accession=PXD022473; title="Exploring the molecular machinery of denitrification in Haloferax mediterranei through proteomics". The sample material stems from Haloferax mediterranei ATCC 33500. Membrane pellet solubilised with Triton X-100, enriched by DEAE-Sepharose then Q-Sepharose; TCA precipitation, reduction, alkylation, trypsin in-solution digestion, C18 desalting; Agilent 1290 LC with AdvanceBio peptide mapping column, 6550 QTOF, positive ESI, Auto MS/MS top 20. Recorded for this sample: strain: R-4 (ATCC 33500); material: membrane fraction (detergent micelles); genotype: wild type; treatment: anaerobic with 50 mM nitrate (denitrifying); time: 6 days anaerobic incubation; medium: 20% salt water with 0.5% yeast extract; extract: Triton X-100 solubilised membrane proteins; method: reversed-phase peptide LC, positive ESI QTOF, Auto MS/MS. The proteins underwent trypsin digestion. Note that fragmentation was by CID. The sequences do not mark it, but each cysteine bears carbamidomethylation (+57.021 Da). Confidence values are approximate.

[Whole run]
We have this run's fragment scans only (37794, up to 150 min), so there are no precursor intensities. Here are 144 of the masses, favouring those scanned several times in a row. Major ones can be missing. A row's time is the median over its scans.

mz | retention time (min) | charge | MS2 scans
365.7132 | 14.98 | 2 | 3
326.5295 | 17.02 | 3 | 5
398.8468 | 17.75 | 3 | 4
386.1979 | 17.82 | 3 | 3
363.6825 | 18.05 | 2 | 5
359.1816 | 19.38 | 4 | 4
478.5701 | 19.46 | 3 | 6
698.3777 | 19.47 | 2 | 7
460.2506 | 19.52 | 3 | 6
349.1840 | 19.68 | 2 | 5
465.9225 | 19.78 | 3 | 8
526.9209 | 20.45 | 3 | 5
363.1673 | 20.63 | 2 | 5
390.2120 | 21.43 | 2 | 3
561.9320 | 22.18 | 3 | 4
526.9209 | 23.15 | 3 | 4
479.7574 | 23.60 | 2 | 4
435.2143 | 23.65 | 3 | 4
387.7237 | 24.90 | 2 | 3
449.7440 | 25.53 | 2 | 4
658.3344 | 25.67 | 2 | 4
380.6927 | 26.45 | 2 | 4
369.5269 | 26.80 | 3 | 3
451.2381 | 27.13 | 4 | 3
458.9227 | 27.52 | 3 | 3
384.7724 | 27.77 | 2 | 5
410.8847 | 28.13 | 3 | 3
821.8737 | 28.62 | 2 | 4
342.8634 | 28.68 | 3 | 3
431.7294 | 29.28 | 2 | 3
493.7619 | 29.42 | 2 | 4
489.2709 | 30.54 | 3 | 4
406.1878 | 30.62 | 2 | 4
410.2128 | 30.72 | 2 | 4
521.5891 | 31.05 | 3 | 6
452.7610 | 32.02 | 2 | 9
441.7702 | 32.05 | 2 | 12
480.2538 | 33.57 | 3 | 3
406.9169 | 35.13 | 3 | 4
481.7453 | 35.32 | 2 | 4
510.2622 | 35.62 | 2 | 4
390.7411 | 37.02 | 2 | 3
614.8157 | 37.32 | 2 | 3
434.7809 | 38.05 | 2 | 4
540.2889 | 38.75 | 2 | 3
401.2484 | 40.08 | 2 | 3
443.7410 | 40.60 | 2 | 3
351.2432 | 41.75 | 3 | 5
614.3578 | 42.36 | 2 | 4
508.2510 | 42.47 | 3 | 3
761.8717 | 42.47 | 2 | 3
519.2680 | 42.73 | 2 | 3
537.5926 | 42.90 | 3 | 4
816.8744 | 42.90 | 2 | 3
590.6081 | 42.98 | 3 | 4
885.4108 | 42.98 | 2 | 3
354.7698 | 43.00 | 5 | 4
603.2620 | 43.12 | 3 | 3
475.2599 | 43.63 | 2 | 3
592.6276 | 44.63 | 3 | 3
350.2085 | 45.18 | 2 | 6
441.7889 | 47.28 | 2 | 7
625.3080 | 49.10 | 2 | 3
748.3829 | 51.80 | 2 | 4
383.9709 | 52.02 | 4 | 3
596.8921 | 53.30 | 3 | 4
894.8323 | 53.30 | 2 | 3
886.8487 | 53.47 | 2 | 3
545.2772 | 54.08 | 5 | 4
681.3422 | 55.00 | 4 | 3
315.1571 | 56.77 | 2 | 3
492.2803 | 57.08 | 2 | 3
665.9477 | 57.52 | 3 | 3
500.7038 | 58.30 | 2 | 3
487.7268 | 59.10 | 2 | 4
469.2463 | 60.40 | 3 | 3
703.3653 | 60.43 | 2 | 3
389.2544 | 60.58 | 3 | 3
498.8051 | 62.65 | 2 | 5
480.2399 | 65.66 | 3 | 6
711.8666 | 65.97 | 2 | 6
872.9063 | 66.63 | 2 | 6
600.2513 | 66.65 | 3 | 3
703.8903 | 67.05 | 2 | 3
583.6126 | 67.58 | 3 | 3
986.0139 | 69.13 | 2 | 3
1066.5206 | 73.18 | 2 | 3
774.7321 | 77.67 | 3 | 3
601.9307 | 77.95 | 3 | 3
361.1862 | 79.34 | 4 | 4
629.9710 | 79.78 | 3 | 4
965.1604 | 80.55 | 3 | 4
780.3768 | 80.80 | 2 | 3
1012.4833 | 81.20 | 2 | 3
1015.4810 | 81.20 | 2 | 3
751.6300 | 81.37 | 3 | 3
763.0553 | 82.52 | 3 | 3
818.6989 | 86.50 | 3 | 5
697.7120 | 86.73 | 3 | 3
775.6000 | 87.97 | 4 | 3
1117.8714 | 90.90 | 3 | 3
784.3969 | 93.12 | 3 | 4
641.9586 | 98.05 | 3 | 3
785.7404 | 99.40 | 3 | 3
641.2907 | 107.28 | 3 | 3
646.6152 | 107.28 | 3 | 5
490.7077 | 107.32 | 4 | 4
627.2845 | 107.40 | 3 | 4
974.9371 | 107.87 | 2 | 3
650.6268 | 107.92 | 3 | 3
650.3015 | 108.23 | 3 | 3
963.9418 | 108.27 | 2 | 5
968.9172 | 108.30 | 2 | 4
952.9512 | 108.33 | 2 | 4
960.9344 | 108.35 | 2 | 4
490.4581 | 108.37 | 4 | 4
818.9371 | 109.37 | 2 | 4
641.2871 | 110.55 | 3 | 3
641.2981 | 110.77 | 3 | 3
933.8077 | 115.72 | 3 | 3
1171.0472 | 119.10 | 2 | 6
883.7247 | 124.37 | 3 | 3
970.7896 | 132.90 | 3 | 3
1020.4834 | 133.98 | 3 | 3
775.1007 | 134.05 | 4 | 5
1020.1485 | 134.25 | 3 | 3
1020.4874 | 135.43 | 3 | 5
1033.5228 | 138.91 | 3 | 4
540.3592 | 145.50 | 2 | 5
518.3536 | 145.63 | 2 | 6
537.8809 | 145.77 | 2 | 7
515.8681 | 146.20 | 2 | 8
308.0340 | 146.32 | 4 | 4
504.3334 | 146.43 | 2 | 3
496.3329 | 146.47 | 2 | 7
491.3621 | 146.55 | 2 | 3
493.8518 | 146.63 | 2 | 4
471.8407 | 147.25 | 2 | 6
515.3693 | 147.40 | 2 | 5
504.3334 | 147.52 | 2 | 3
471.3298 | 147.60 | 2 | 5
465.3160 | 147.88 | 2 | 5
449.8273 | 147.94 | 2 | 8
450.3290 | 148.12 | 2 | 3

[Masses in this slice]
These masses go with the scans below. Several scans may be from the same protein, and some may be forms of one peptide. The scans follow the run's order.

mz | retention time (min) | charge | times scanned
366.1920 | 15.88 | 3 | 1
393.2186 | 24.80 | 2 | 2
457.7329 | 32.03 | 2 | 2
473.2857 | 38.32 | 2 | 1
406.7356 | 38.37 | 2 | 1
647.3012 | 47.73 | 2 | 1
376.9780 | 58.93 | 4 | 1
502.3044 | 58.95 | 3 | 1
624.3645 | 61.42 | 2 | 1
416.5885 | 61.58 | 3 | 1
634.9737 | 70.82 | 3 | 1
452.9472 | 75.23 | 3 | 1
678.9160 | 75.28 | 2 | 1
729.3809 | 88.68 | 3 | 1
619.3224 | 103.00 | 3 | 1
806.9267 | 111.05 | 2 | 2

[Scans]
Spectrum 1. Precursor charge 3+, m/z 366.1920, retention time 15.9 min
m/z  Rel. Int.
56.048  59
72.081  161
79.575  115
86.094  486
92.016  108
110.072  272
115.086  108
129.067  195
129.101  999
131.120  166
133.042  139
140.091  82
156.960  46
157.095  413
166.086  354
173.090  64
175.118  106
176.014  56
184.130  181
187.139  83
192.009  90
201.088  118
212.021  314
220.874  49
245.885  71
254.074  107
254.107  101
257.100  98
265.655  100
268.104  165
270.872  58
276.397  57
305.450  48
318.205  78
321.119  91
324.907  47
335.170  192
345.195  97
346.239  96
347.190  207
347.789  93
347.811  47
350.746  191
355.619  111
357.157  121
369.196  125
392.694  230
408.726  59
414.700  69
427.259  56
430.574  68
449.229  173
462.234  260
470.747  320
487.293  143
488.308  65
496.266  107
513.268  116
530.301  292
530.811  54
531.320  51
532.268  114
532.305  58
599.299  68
Candidate peptides: not identified

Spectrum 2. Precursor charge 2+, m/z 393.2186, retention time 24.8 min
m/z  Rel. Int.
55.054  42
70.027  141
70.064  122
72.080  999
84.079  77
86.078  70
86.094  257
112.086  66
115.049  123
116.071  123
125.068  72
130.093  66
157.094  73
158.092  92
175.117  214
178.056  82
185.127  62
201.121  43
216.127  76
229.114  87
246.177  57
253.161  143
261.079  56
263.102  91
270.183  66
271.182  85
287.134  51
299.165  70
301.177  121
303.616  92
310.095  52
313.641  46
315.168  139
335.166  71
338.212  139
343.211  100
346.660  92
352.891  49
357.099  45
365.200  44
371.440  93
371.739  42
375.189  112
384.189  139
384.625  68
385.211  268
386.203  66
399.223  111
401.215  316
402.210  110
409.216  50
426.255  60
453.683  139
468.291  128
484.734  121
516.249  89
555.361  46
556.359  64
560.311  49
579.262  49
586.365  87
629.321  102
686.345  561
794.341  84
Candidate peptides:
#1 VGLDPER [90%]
Protein: DUF63 family protein (HFX_2851, I3R8G1)
Labelled peaks: 175.117 y1, 401.215 y3, 516.249 y4, 629.321 y5, 315.168 y5(2+), 686.345 y6, 157.094 b2, 270.183 b3, 385.211 b4, 158.092 y1-NH3, 287.134 y2-NH3, 384.189 y3-NH3, 335.166 y6-NH3(2+), 70.064 Imm-P, 72.080 Imm-V, 86.094 Imm-L/I, 112.086 Imm-R-NH3

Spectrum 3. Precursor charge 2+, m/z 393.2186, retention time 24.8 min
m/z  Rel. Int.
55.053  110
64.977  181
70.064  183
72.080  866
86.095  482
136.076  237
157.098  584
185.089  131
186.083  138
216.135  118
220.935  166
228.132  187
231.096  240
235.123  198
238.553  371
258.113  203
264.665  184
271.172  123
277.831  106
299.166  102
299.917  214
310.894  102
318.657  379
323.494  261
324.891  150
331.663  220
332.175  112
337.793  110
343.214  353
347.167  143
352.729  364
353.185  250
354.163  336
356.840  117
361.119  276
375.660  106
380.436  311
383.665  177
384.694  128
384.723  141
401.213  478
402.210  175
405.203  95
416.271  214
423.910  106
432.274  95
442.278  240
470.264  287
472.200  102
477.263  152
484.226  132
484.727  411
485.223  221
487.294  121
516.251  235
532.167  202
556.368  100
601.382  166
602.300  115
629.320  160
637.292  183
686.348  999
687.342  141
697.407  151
Same precursor as scan 2 and at about the same time. Recurring here: scan 2's b2, y3, y4, y5 and y6.
Candidate peptides:
#1 VGLDPER [90%]
Protein: DUF63 family protein (HFX_2851, I3R8G1)
Labelled peaks: 401.213 y3, 516.251 y4, 629.320 y5, 686.348 y6, 157.098 b2, 384.694 prec-NH3(2+), 70.064 Imm-P, 72.080 Imm-V, 86.095 Imm-L/I

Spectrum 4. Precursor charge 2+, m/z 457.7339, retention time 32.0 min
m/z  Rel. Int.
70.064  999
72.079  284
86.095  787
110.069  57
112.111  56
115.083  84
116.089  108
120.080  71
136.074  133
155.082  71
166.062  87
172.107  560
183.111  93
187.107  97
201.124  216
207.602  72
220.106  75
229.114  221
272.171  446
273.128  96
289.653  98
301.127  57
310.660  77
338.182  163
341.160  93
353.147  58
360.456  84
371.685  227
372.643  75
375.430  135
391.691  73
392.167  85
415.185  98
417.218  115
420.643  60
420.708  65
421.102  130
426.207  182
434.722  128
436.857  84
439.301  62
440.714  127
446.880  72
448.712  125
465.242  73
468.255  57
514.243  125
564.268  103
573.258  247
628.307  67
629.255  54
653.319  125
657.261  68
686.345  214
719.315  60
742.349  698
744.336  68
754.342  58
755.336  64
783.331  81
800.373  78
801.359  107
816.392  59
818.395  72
Candidate peptides:
#1 LDIGEDPR [95%]
Protein: DUF63 family protein (HFX_2851, I3R8G1)
Labelled peaks: 272.171 y2, 573.258 y5, 686.345 y6, 801.359 y7, 229.114 b2, 201.124 a2, 70.064 Imm-P, 86.095 Imm-L/I

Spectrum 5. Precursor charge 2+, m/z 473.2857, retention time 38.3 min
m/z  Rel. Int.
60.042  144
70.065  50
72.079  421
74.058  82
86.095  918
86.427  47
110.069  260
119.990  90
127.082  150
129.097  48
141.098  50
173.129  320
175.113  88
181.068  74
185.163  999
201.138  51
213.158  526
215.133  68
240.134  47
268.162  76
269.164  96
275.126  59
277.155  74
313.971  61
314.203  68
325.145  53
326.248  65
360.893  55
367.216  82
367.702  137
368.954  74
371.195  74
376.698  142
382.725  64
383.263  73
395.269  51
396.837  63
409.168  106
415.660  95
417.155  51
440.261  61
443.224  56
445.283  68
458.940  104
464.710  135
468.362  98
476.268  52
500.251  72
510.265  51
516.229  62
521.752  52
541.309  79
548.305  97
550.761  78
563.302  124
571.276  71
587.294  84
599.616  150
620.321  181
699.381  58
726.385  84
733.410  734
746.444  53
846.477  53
Candidate peptides:
#1 VILGSVTEK [99%]
Protein: Universal stress protein (usp22, I3R9Q8)
Labelled peaks: 476.268 y4, 563.302 y5, 620.321 y6, 733.410 y7, 846.477 y8, 213.158 b2, 383.263 b4, 185.163 a2, 72.079 Imm-V, 86.095 Imm-L/I

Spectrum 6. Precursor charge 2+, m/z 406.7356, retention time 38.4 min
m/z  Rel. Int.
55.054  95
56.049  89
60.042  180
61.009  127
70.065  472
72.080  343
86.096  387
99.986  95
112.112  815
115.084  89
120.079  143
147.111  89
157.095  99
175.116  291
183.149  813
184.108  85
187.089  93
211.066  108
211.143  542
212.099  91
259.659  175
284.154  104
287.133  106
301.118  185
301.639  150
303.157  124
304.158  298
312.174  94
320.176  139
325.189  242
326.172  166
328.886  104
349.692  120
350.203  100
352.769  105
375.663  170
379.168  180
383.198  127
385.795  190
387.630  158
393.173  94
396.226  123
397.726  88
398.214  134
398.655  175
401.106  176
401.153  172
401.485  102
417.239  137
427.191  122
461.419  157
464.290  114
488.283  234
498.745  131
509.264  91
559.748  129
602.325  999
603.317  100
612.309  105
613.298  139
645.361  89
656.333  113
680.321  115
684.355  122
Candidate peptides: no confident match

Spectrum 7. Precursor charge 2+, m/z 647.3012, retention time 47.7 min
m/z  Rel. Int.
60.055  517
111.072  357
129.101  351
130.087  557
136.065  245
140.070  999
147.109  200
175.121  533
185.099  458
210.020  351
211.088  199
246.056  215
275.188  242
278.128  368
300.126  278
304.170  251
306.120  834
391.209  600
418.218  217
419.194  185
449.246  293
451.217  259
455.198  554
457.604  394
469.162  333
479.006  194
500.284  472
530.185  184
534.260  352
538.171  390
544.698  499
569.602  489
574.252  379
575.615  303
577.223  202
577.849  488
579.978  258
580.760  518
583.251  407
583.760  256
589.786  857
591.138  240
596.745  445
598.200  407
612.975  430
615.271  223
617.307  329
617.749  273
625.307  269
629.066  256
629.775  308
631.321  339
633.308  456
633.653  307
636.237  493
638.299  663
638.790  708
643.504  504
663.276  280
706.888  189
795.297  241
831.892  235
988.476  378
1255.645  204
Candidate peptides:
#1 [Gln->pyro-Glu]-QGHLDEMPEVR [90%]
Protein: Universal stress protein (usp22, I3R9Q8)
Labelled peaks: 175.121 y1, 500.284 y4, 631.321 y5, 988.476 y8, 306.120 b3, 663.276 b6, 278.128 a3, 638.299 prec-H2O(2+), 638.790 prec-NH3(2+)

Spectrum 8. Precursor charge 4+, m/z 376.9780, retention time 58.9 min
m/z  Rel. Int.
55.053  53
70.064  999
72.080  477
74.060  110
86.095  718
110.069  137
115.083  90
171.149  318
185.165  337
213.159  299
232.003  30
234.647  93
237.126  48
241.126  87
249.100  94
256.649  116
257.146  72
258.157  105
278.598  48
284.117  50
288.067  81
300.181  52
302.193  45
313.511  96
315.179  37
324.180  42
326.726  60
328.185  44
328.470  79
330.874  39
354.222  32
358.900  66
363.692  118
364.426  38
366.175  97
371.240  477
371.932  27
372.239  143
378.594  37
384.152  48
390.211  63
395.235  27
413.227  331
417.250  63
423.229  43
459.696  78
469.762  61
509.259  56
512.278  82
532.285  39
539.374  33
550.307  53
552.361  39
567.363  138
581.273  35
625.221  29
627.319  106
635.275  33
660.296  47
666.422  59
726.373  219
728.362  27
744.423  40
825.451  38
Candidate peptides:
#1 TRLPVLVVDVHEK [99%]
Protein: Universal stress protein (usp22, I3R9Q8)
Labelled peaks: 74.060 y1(2+), 512.278 y4, 256.649 y4(2+), 627.319 y5, 726.373 y6, 363.692 y6(2+), 825.451 y7, 413.227 y7(2+), 469.762 y8(2+), 313.511 y8(3+), 258.157 b2, 371.240 b3, 234.647 b4(2+), 567.363 b5, 241.126 b2-NH3, 185.165 int VL-CO, 213.159 int VL, 366.175 int VHE, 70.064 Imm-P, 72.080 Imm-V, 86.095 Imm-L/I, 110.069 Imm-H

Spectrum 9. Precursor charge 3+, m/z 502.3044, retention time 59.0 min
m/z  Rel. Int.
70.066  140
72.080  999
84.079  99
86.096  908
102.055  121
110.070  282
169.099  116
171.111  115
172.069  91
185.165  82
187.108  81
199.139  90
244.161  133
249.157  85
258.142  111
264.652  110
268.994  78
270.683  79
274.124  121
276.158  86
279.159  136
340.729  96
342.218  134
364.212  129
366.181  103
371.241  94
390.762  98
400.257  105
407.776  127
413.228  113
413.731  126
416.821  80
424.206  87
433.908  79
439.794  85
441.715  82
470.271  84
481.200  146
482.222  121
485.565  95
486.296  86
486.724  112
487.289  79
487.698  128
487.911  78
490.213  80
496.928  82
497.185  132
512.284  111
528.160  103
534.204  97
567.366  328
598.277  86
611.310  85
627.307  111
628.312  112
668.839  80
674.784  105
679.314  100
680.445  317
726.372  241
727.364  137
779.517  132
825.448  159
The same neutral mass as scan 8, at another charge and at about the same time. Recurring here: scan 8's b3, b5, y4, y5, y6, y7 and y7(2+).
Candidate peptides:
#1 TRLPVLVVDVHEK [99%]
Protein: Universal stress protein (usp22, I3R9Q8)
Labelled peaks: 276.158 y2, 512.284 y4, 627.307 y5, 726.372 y6, 825.448 y7, 413.228 y7(2+), 371.241 b3, 567.366 b5, 680.445 b6, 340.729 b6(2+), 779.517 b7, 439.794 b8(2+), 258.142 y2-H2O, 366.181 int VHE, 70.066 Imm-P, 72.080 Imm-V, 86.096 Imm-L/I, 102.055 Imm-E, 110.070 Imm-H

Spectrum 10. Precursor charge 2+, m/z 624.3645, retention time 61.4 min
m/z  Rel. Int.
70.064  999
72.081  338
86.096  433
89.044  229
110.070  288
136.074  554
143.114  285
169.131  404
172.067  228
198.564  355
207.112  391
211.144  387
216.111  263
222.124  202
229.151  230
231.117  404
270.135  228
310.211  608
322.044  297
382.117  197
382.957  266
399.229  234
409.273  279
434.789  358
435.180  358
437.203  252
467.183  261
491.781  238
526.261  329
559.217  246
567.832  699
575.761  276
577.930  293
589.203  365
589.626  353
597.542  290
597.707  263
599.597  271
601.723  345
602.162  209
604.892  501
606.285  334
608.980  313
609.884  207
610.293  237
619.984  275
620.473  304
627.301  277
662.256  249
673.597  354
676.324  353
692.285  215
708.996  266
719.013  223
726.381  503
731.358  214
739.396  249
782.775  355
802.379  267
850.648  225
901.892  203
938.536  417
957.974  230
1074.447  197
Candidate peptides:
#1 LPVLVVDVHEK [90%]
Protein: Universal stress protein (usp22, I3R9Q8)
Labelled peaks: 627.301 y5, 726.381 y6, 938.536 y8, 567.832 y10(2+), 211.144 b2, 310.211 b3, 610.293 y5-NH3, 70.064 Imm-P, 72.081 Imm-V, 86.096 Imm-L/I, 110.070 Imm-H

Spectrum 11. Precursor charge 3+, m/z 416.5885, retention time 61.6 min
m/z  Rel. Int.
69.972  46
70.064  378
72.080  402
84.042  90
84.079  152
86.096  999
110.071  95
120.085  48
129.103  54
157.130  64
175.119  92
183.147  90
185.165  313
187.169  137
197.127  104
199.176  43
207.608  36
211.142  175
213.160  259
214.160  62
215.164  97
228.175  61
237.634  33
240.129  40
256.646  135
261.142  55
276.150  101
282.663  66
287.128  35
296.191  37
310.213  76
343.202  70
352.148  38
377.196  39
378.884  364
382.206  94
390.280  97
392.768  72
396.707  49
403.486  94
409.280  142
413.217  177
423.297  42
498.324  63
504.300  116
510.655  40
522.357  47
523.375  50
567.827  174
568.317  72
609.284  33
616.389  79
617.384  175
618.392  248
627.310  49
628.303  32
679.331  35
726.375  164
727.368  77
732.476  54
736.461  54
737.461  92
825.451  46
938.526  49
The same neutral mass as scan 10, in a different charge state and at about the same time. Recurring here: that scan's b2, b3, y5, y6, y8 and y10(2+).
Candidate peptides:
#1 LPVLVVDVHEK [90%]
Protein: Universal stress protein (usp22, I3R9Q8)
Labelled peaks: 276.150 y2, 413.217 y3, 256.646 y4(2+), 627.310 y5, 726.375 y6, 825.451 y7, 938.526 y8, 567.827 y10(2+), 211.142 b2, 310.213 b3, 423.297 b4, 522.357 b5, 736.461 b7, 129.103 y1-H2O, 183.147 a2, 185.165 int VL-CO, 197.127 int PV, 213.160 int VL, 409.280 int PVLV, 70.064 Imm-P, 72.080 Imm-V, 84.079 Imm-K-NH3, 86.096 Imm-L/I, 110.071 Imm-H

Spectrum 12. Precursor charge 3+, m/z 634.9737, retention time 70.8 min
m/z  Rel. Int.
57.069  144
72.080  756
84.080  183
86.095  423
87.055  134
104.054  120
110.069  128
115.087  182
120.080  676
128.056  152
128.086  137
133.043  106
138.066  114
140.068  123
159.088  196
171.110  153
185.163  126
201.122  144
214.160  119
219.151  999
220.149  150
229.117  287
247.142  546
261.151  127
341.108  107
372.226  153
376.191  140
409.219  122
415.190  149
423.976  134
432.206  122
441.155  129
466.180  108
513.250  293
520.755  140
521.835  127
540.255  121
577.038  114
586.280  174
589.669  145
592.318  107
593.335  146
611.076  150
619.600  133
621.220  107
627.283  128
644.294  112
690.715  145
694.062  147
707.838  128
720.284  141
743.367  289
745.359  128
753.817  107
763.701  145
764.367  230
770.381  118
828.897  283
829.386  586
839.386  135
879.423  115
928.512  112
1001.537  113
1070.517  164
Candidate peptides:
#1 FVEDNDIDLVVMGSHGR [90%]
Protein: Universal stress protein (usp22, I3R9Q8)
Labelled peaks: 513.250 y5, 644.294 y6, 743.367 y7, 592.318 y11(2+), 764.367 y14(2+), 828.897 y15(2+), 247.142 b2, 376.191 b3, 720.284 b6, 219.151 a2, 72.080 Imm-V, 86.095 Imm-L/I, 87.055 Imm-N, 104.054 Imm-M, 110.069 Imm-H, 120.080 Imm-F

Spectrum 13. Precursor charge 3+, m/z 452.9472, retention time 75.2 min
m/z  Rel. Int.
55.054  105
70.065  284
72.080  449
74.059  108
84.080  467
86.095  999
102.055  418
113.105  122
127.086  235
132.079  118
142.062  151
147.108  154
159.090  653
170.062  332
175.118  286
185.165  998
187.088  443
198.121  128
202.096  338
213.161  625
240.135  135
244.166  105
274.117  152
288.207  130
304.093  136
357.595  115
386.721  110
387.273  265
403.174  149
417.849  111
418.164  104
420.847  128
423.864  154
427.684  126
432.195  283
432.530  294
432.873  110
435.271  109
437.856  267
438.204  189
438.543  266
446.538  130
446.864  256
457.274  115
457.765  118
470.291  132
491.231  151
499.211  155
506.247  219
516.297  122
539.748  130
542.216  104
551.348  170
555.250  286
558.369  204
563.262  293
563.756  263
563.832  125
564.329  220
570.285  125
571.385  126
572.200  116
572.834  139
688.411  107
Candidate peptides:
#1 VILGSVTEK[Carbamyl]VLR [90%]
Protein: Universal stress protein (usp22, I3R9Q8)
Labelled peaks: 175.118 y1, 288.207 y2, 387.273 y3, 558.369 y4, 516.297 y9(2+), 572.834 y10(2+), 213.161 b2, 470.291 b5, 435.271 y7-H2O(2+), 563.832 y10-H2O(2+), 564.329 y10-NH3(2+), 551.348 b6-H2O, 185.165 a2, 72.080 Imm-V, 74.059 Imm-T, 86.095 Imm-L/I, 102.055 Imm-E

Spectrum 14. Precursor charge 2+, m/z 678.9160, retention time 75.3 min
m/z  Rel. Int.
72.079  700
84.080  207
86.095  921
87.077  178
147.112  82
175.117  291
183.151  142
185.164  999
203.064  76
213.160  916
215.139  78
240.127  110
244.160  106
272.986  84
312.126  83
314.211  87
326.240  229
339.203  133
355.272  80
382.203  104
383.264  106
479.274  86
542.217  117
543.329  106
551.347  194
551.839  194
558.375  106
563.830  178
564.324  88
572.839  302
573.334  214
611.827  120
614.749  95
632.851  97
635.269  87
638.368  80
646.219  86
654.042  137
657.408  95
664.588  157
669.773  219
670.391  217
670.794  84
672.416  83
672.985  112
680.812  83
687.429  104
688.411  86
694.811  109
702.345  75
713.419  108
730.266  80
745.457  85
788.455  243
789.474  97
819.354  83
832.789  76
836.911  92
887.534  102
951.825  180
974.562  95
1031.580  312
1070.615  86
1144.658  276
Same neutral mass as scan 13, in a different charge state and at about the same time. Recurring here: scan 13's b2, y1, y4 and y10(2+).
Candidate peptides:
#1 VILGSVTEK[Carbamyl]VLR [85%]
Protein: Universal stress protein (usp22, I3R9Q8)
Labelled peaks: 175.117 y1, 558.375 y4, 788.455 y6, 887.534 y7, 974.562 y8, 1031.580 y9, 1144.658 y10, 572.839 y10(2+), 213.160 b2, 326.240 b3, 383.264 b4, 479.274 y8-NH3(2+), 563.830 y10-H2O(2+), 564.324 y10-NH3(2+), 551.347 b6-H2O, 185.164 a2, 355.272 a4, 670.391 prec-NH3(2+), 72.079 Imm-V, 86.095 Imm-L/I

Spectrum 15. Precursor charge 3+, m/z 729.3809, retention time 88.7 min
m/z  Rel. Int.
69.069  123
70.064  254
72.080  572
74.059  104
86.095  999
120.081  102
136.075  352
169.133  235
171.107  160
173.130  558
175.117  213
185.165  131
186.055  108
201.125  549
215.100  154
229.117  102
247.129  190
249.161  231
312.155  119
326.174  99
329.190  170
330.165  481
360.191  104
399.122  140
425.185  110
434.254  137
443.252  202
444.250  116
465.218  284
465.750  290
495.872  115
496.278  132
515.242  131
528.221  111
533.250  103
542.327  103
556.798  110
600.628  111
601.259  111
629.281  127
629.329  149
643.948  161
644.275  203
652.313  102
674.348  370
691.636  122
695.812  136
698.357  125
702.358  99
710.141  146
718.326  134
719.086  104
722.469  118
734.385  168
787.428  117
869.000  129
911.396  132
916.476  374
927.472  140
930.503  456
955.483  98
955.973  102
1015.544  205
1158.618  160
Candidate peptides: not identified

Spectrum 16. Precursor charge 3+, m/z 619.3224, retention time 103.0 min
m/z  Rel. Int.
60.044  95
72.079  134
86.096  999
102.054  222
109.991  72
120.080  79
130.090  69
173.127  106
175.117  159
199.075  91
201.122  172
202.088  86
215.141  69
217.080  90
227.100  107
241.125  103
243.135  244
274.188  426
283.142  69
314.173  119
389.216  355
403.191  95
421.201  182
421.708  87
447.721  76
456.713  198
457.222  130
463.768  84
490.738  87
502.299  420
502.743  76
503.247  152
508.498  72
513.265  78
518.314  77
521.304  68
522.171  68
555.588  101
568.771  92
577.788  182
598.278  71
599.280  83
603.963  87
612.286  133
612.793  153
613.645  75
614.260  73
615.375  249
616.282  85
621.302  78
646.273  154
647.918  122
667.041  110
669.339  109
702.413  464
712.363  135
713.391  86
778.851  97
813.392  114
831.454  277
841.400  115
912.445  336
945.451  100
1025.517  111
Candidate peptides:
#1 SREPELEALESLLDVR [90%]
Protein: Translation initiation factor 6 (eif6, I3R0W0)
Labelled peaks: 175.117 y1, 274.188 y2, 389.216 y3, 502.299 y4, 615.375 y5, 702.413 y6, 831.454 y7, 599.280 b5, 712.363 b6, 841.400 b7, 421.201 b7(2+), 912.445 b8, 1025.517 b9, 513.265 b9(2+), 577.788 b10(2+), 621.302 b11(2+), 463.768 y8-H2O(2+), 447.721 b8-H2O(2+), 612.793 b11-NH3(2+), 669.339 b12-NH3(2+), 60.044 a1, 613.645 prec-NH3(3+), 173.127 int SL-CO, 201.122 int SL, 215.141 int EL-CO, 217.080 int ES, 227.100 int EP, 243.135 int EL, 314.173 int LEA, 72.079 Imm-V, 86.096 Imm-L/I, 102.054 Imm-E

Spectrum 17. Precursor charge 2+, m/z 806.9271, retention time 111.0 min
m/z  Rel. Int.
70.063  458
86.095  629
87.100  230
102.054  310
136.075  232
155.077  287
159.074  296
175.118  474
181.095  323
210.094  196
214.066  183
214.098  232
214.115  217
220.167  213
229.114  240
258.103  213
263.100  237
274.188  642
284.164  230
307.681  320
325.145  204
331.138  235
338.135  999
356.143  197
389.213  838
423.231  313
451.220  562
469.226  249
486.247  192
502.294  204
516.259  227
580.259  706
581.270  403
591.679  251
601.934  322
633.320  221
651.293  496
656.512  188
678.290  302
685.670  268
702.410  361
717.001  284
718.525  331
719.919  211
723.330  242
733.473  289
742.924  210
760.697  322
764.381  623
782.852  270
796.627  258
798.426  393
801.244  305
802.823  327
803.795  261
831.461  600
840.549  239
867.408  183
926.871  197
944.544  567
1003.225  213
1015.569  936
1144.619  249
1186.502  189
Compared with scan 16, the neutral mass is about 243.11 Da lighter. The peaks in common include scan 16's y1, y2, y3, y4, y6 and y7.
Candidate peptides:
#1 EPELEALESLLDVR [99%]
Protein: Translation initiation factor 6 (eif6, I3R0W0)
Labelled peaks: 175.118 y1, 274.188 y2, 389.213 y3, 502.294 y4, 702.410 y6, 831.461 y7, 944.544 y8, 1015.569 y9, 1144.619 y10, 356.143 b3, 469.226 b4, 338.135 b3-H2O, 451.220 b4-H2O, 580.259 b5-H2O, 651.293 b6-H2O, 764.381 b7-H2O, 102.054 a1, 798.426 prec-NH3(2+), 70.063 Imm-P, 86.095 Imm-L/I

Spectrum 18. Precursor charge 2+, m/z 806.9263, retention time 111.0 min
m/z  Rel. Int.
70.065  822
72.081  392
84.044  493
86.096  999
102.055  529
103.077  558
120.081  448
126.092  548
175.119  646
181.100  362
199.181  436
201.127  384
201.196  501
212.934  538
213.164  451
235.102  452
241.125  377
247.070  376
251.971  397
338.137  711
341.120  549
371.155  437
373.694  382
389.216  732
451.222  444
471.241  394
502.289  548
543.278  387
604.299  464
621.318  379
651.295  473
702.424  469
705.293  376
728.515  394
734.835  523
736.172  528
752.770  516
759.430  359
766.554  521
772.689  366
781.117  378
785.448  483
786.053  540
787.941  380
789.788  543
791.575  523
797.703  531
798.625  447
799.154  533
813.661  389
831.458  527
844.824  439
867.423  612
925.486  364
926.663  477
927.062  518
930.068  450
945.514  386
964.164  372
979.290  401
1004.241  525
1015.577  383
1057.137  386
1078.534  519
Same precursor as scan 17 and at about the same time. The peaks in common include that scan's y1, y3, y4, y6, y7 and y9.
Candidate peptides:
#1 EPELEALESLLDVR [90%]
Protein: Translation initiation factor 6 (eif6, I3R0W0)
Labelled peaks: 175.119 y1, 389.216 y3, 502.289 y4, 702.424 y6, 831.458 y7, 1015.577 y9, 338.137 b3-H2O, 451.222 b4-H2O, 651.295 b6-H2O, 102.055 a1, 70.065 Imm-P, 72.081 Imm-V, 84.044 Imm-E-H2O, 86.096 Imm-L/I

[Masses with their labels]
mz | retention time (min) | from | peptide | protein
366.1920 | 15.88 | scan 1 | no label | -
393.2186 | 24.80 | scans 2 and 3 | VGLDPER | DUF63 family protein (I3R8G1)
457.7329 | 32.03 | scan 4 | LDIGEDPR | DUF63 family protein (I3R8G1)
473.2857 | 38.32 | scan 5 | VILGSVTEK | usp22
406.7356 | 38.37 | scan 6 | no label | -
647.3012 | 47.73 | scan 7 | [Gln->pyro-Glu]-QGHLDEMPEVR | usp22
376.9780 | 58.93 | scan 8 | TRLPVLVVDVHEK | usp22
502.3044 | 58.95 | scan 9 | TRLPVLVVDVHEK | usp22
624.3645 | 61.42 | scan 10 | LPVLVVDVHEK | usp22
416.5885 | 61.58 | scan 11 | LPVLVVDVHEK | usp22
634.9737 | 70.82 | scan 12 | FVEDNDIDLVVMGSHGR | usp22
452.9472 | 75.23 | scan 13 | VILGSVTEK[Carbamyl]VLR | usp22
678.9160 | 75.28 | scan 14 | VILGSVTEK[Carbamyl]VLR | usp22
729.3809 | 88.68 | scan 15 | no label | -
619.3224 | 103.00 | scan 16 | SREPELEALESLLDVR | eif6
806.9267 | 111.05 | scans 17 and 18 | EPELEALESLLDVR | eif6

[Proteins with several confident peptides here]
- Scans 2, 3 and 4: 2 peptides of DUF63 family protein (HFX_2851, I3R8G1). These scans cover residues 8-14 and 115-122 of its 379 residues.
- Scans 5, 7, 8, 9, 10, 11, 12, 13 and 14: 6 peptides of Universal stress protein (usp22, I3R9Q8). These scans cover residues 58-68, 105-121, 127-138 and 140-152 of its 154 residues.
- Scans 16, 17 and 18: 2 peptides of Translation initiation factor 6 (eif6, I3R0W0). These scans cover residues 160-175 of its 221 residues.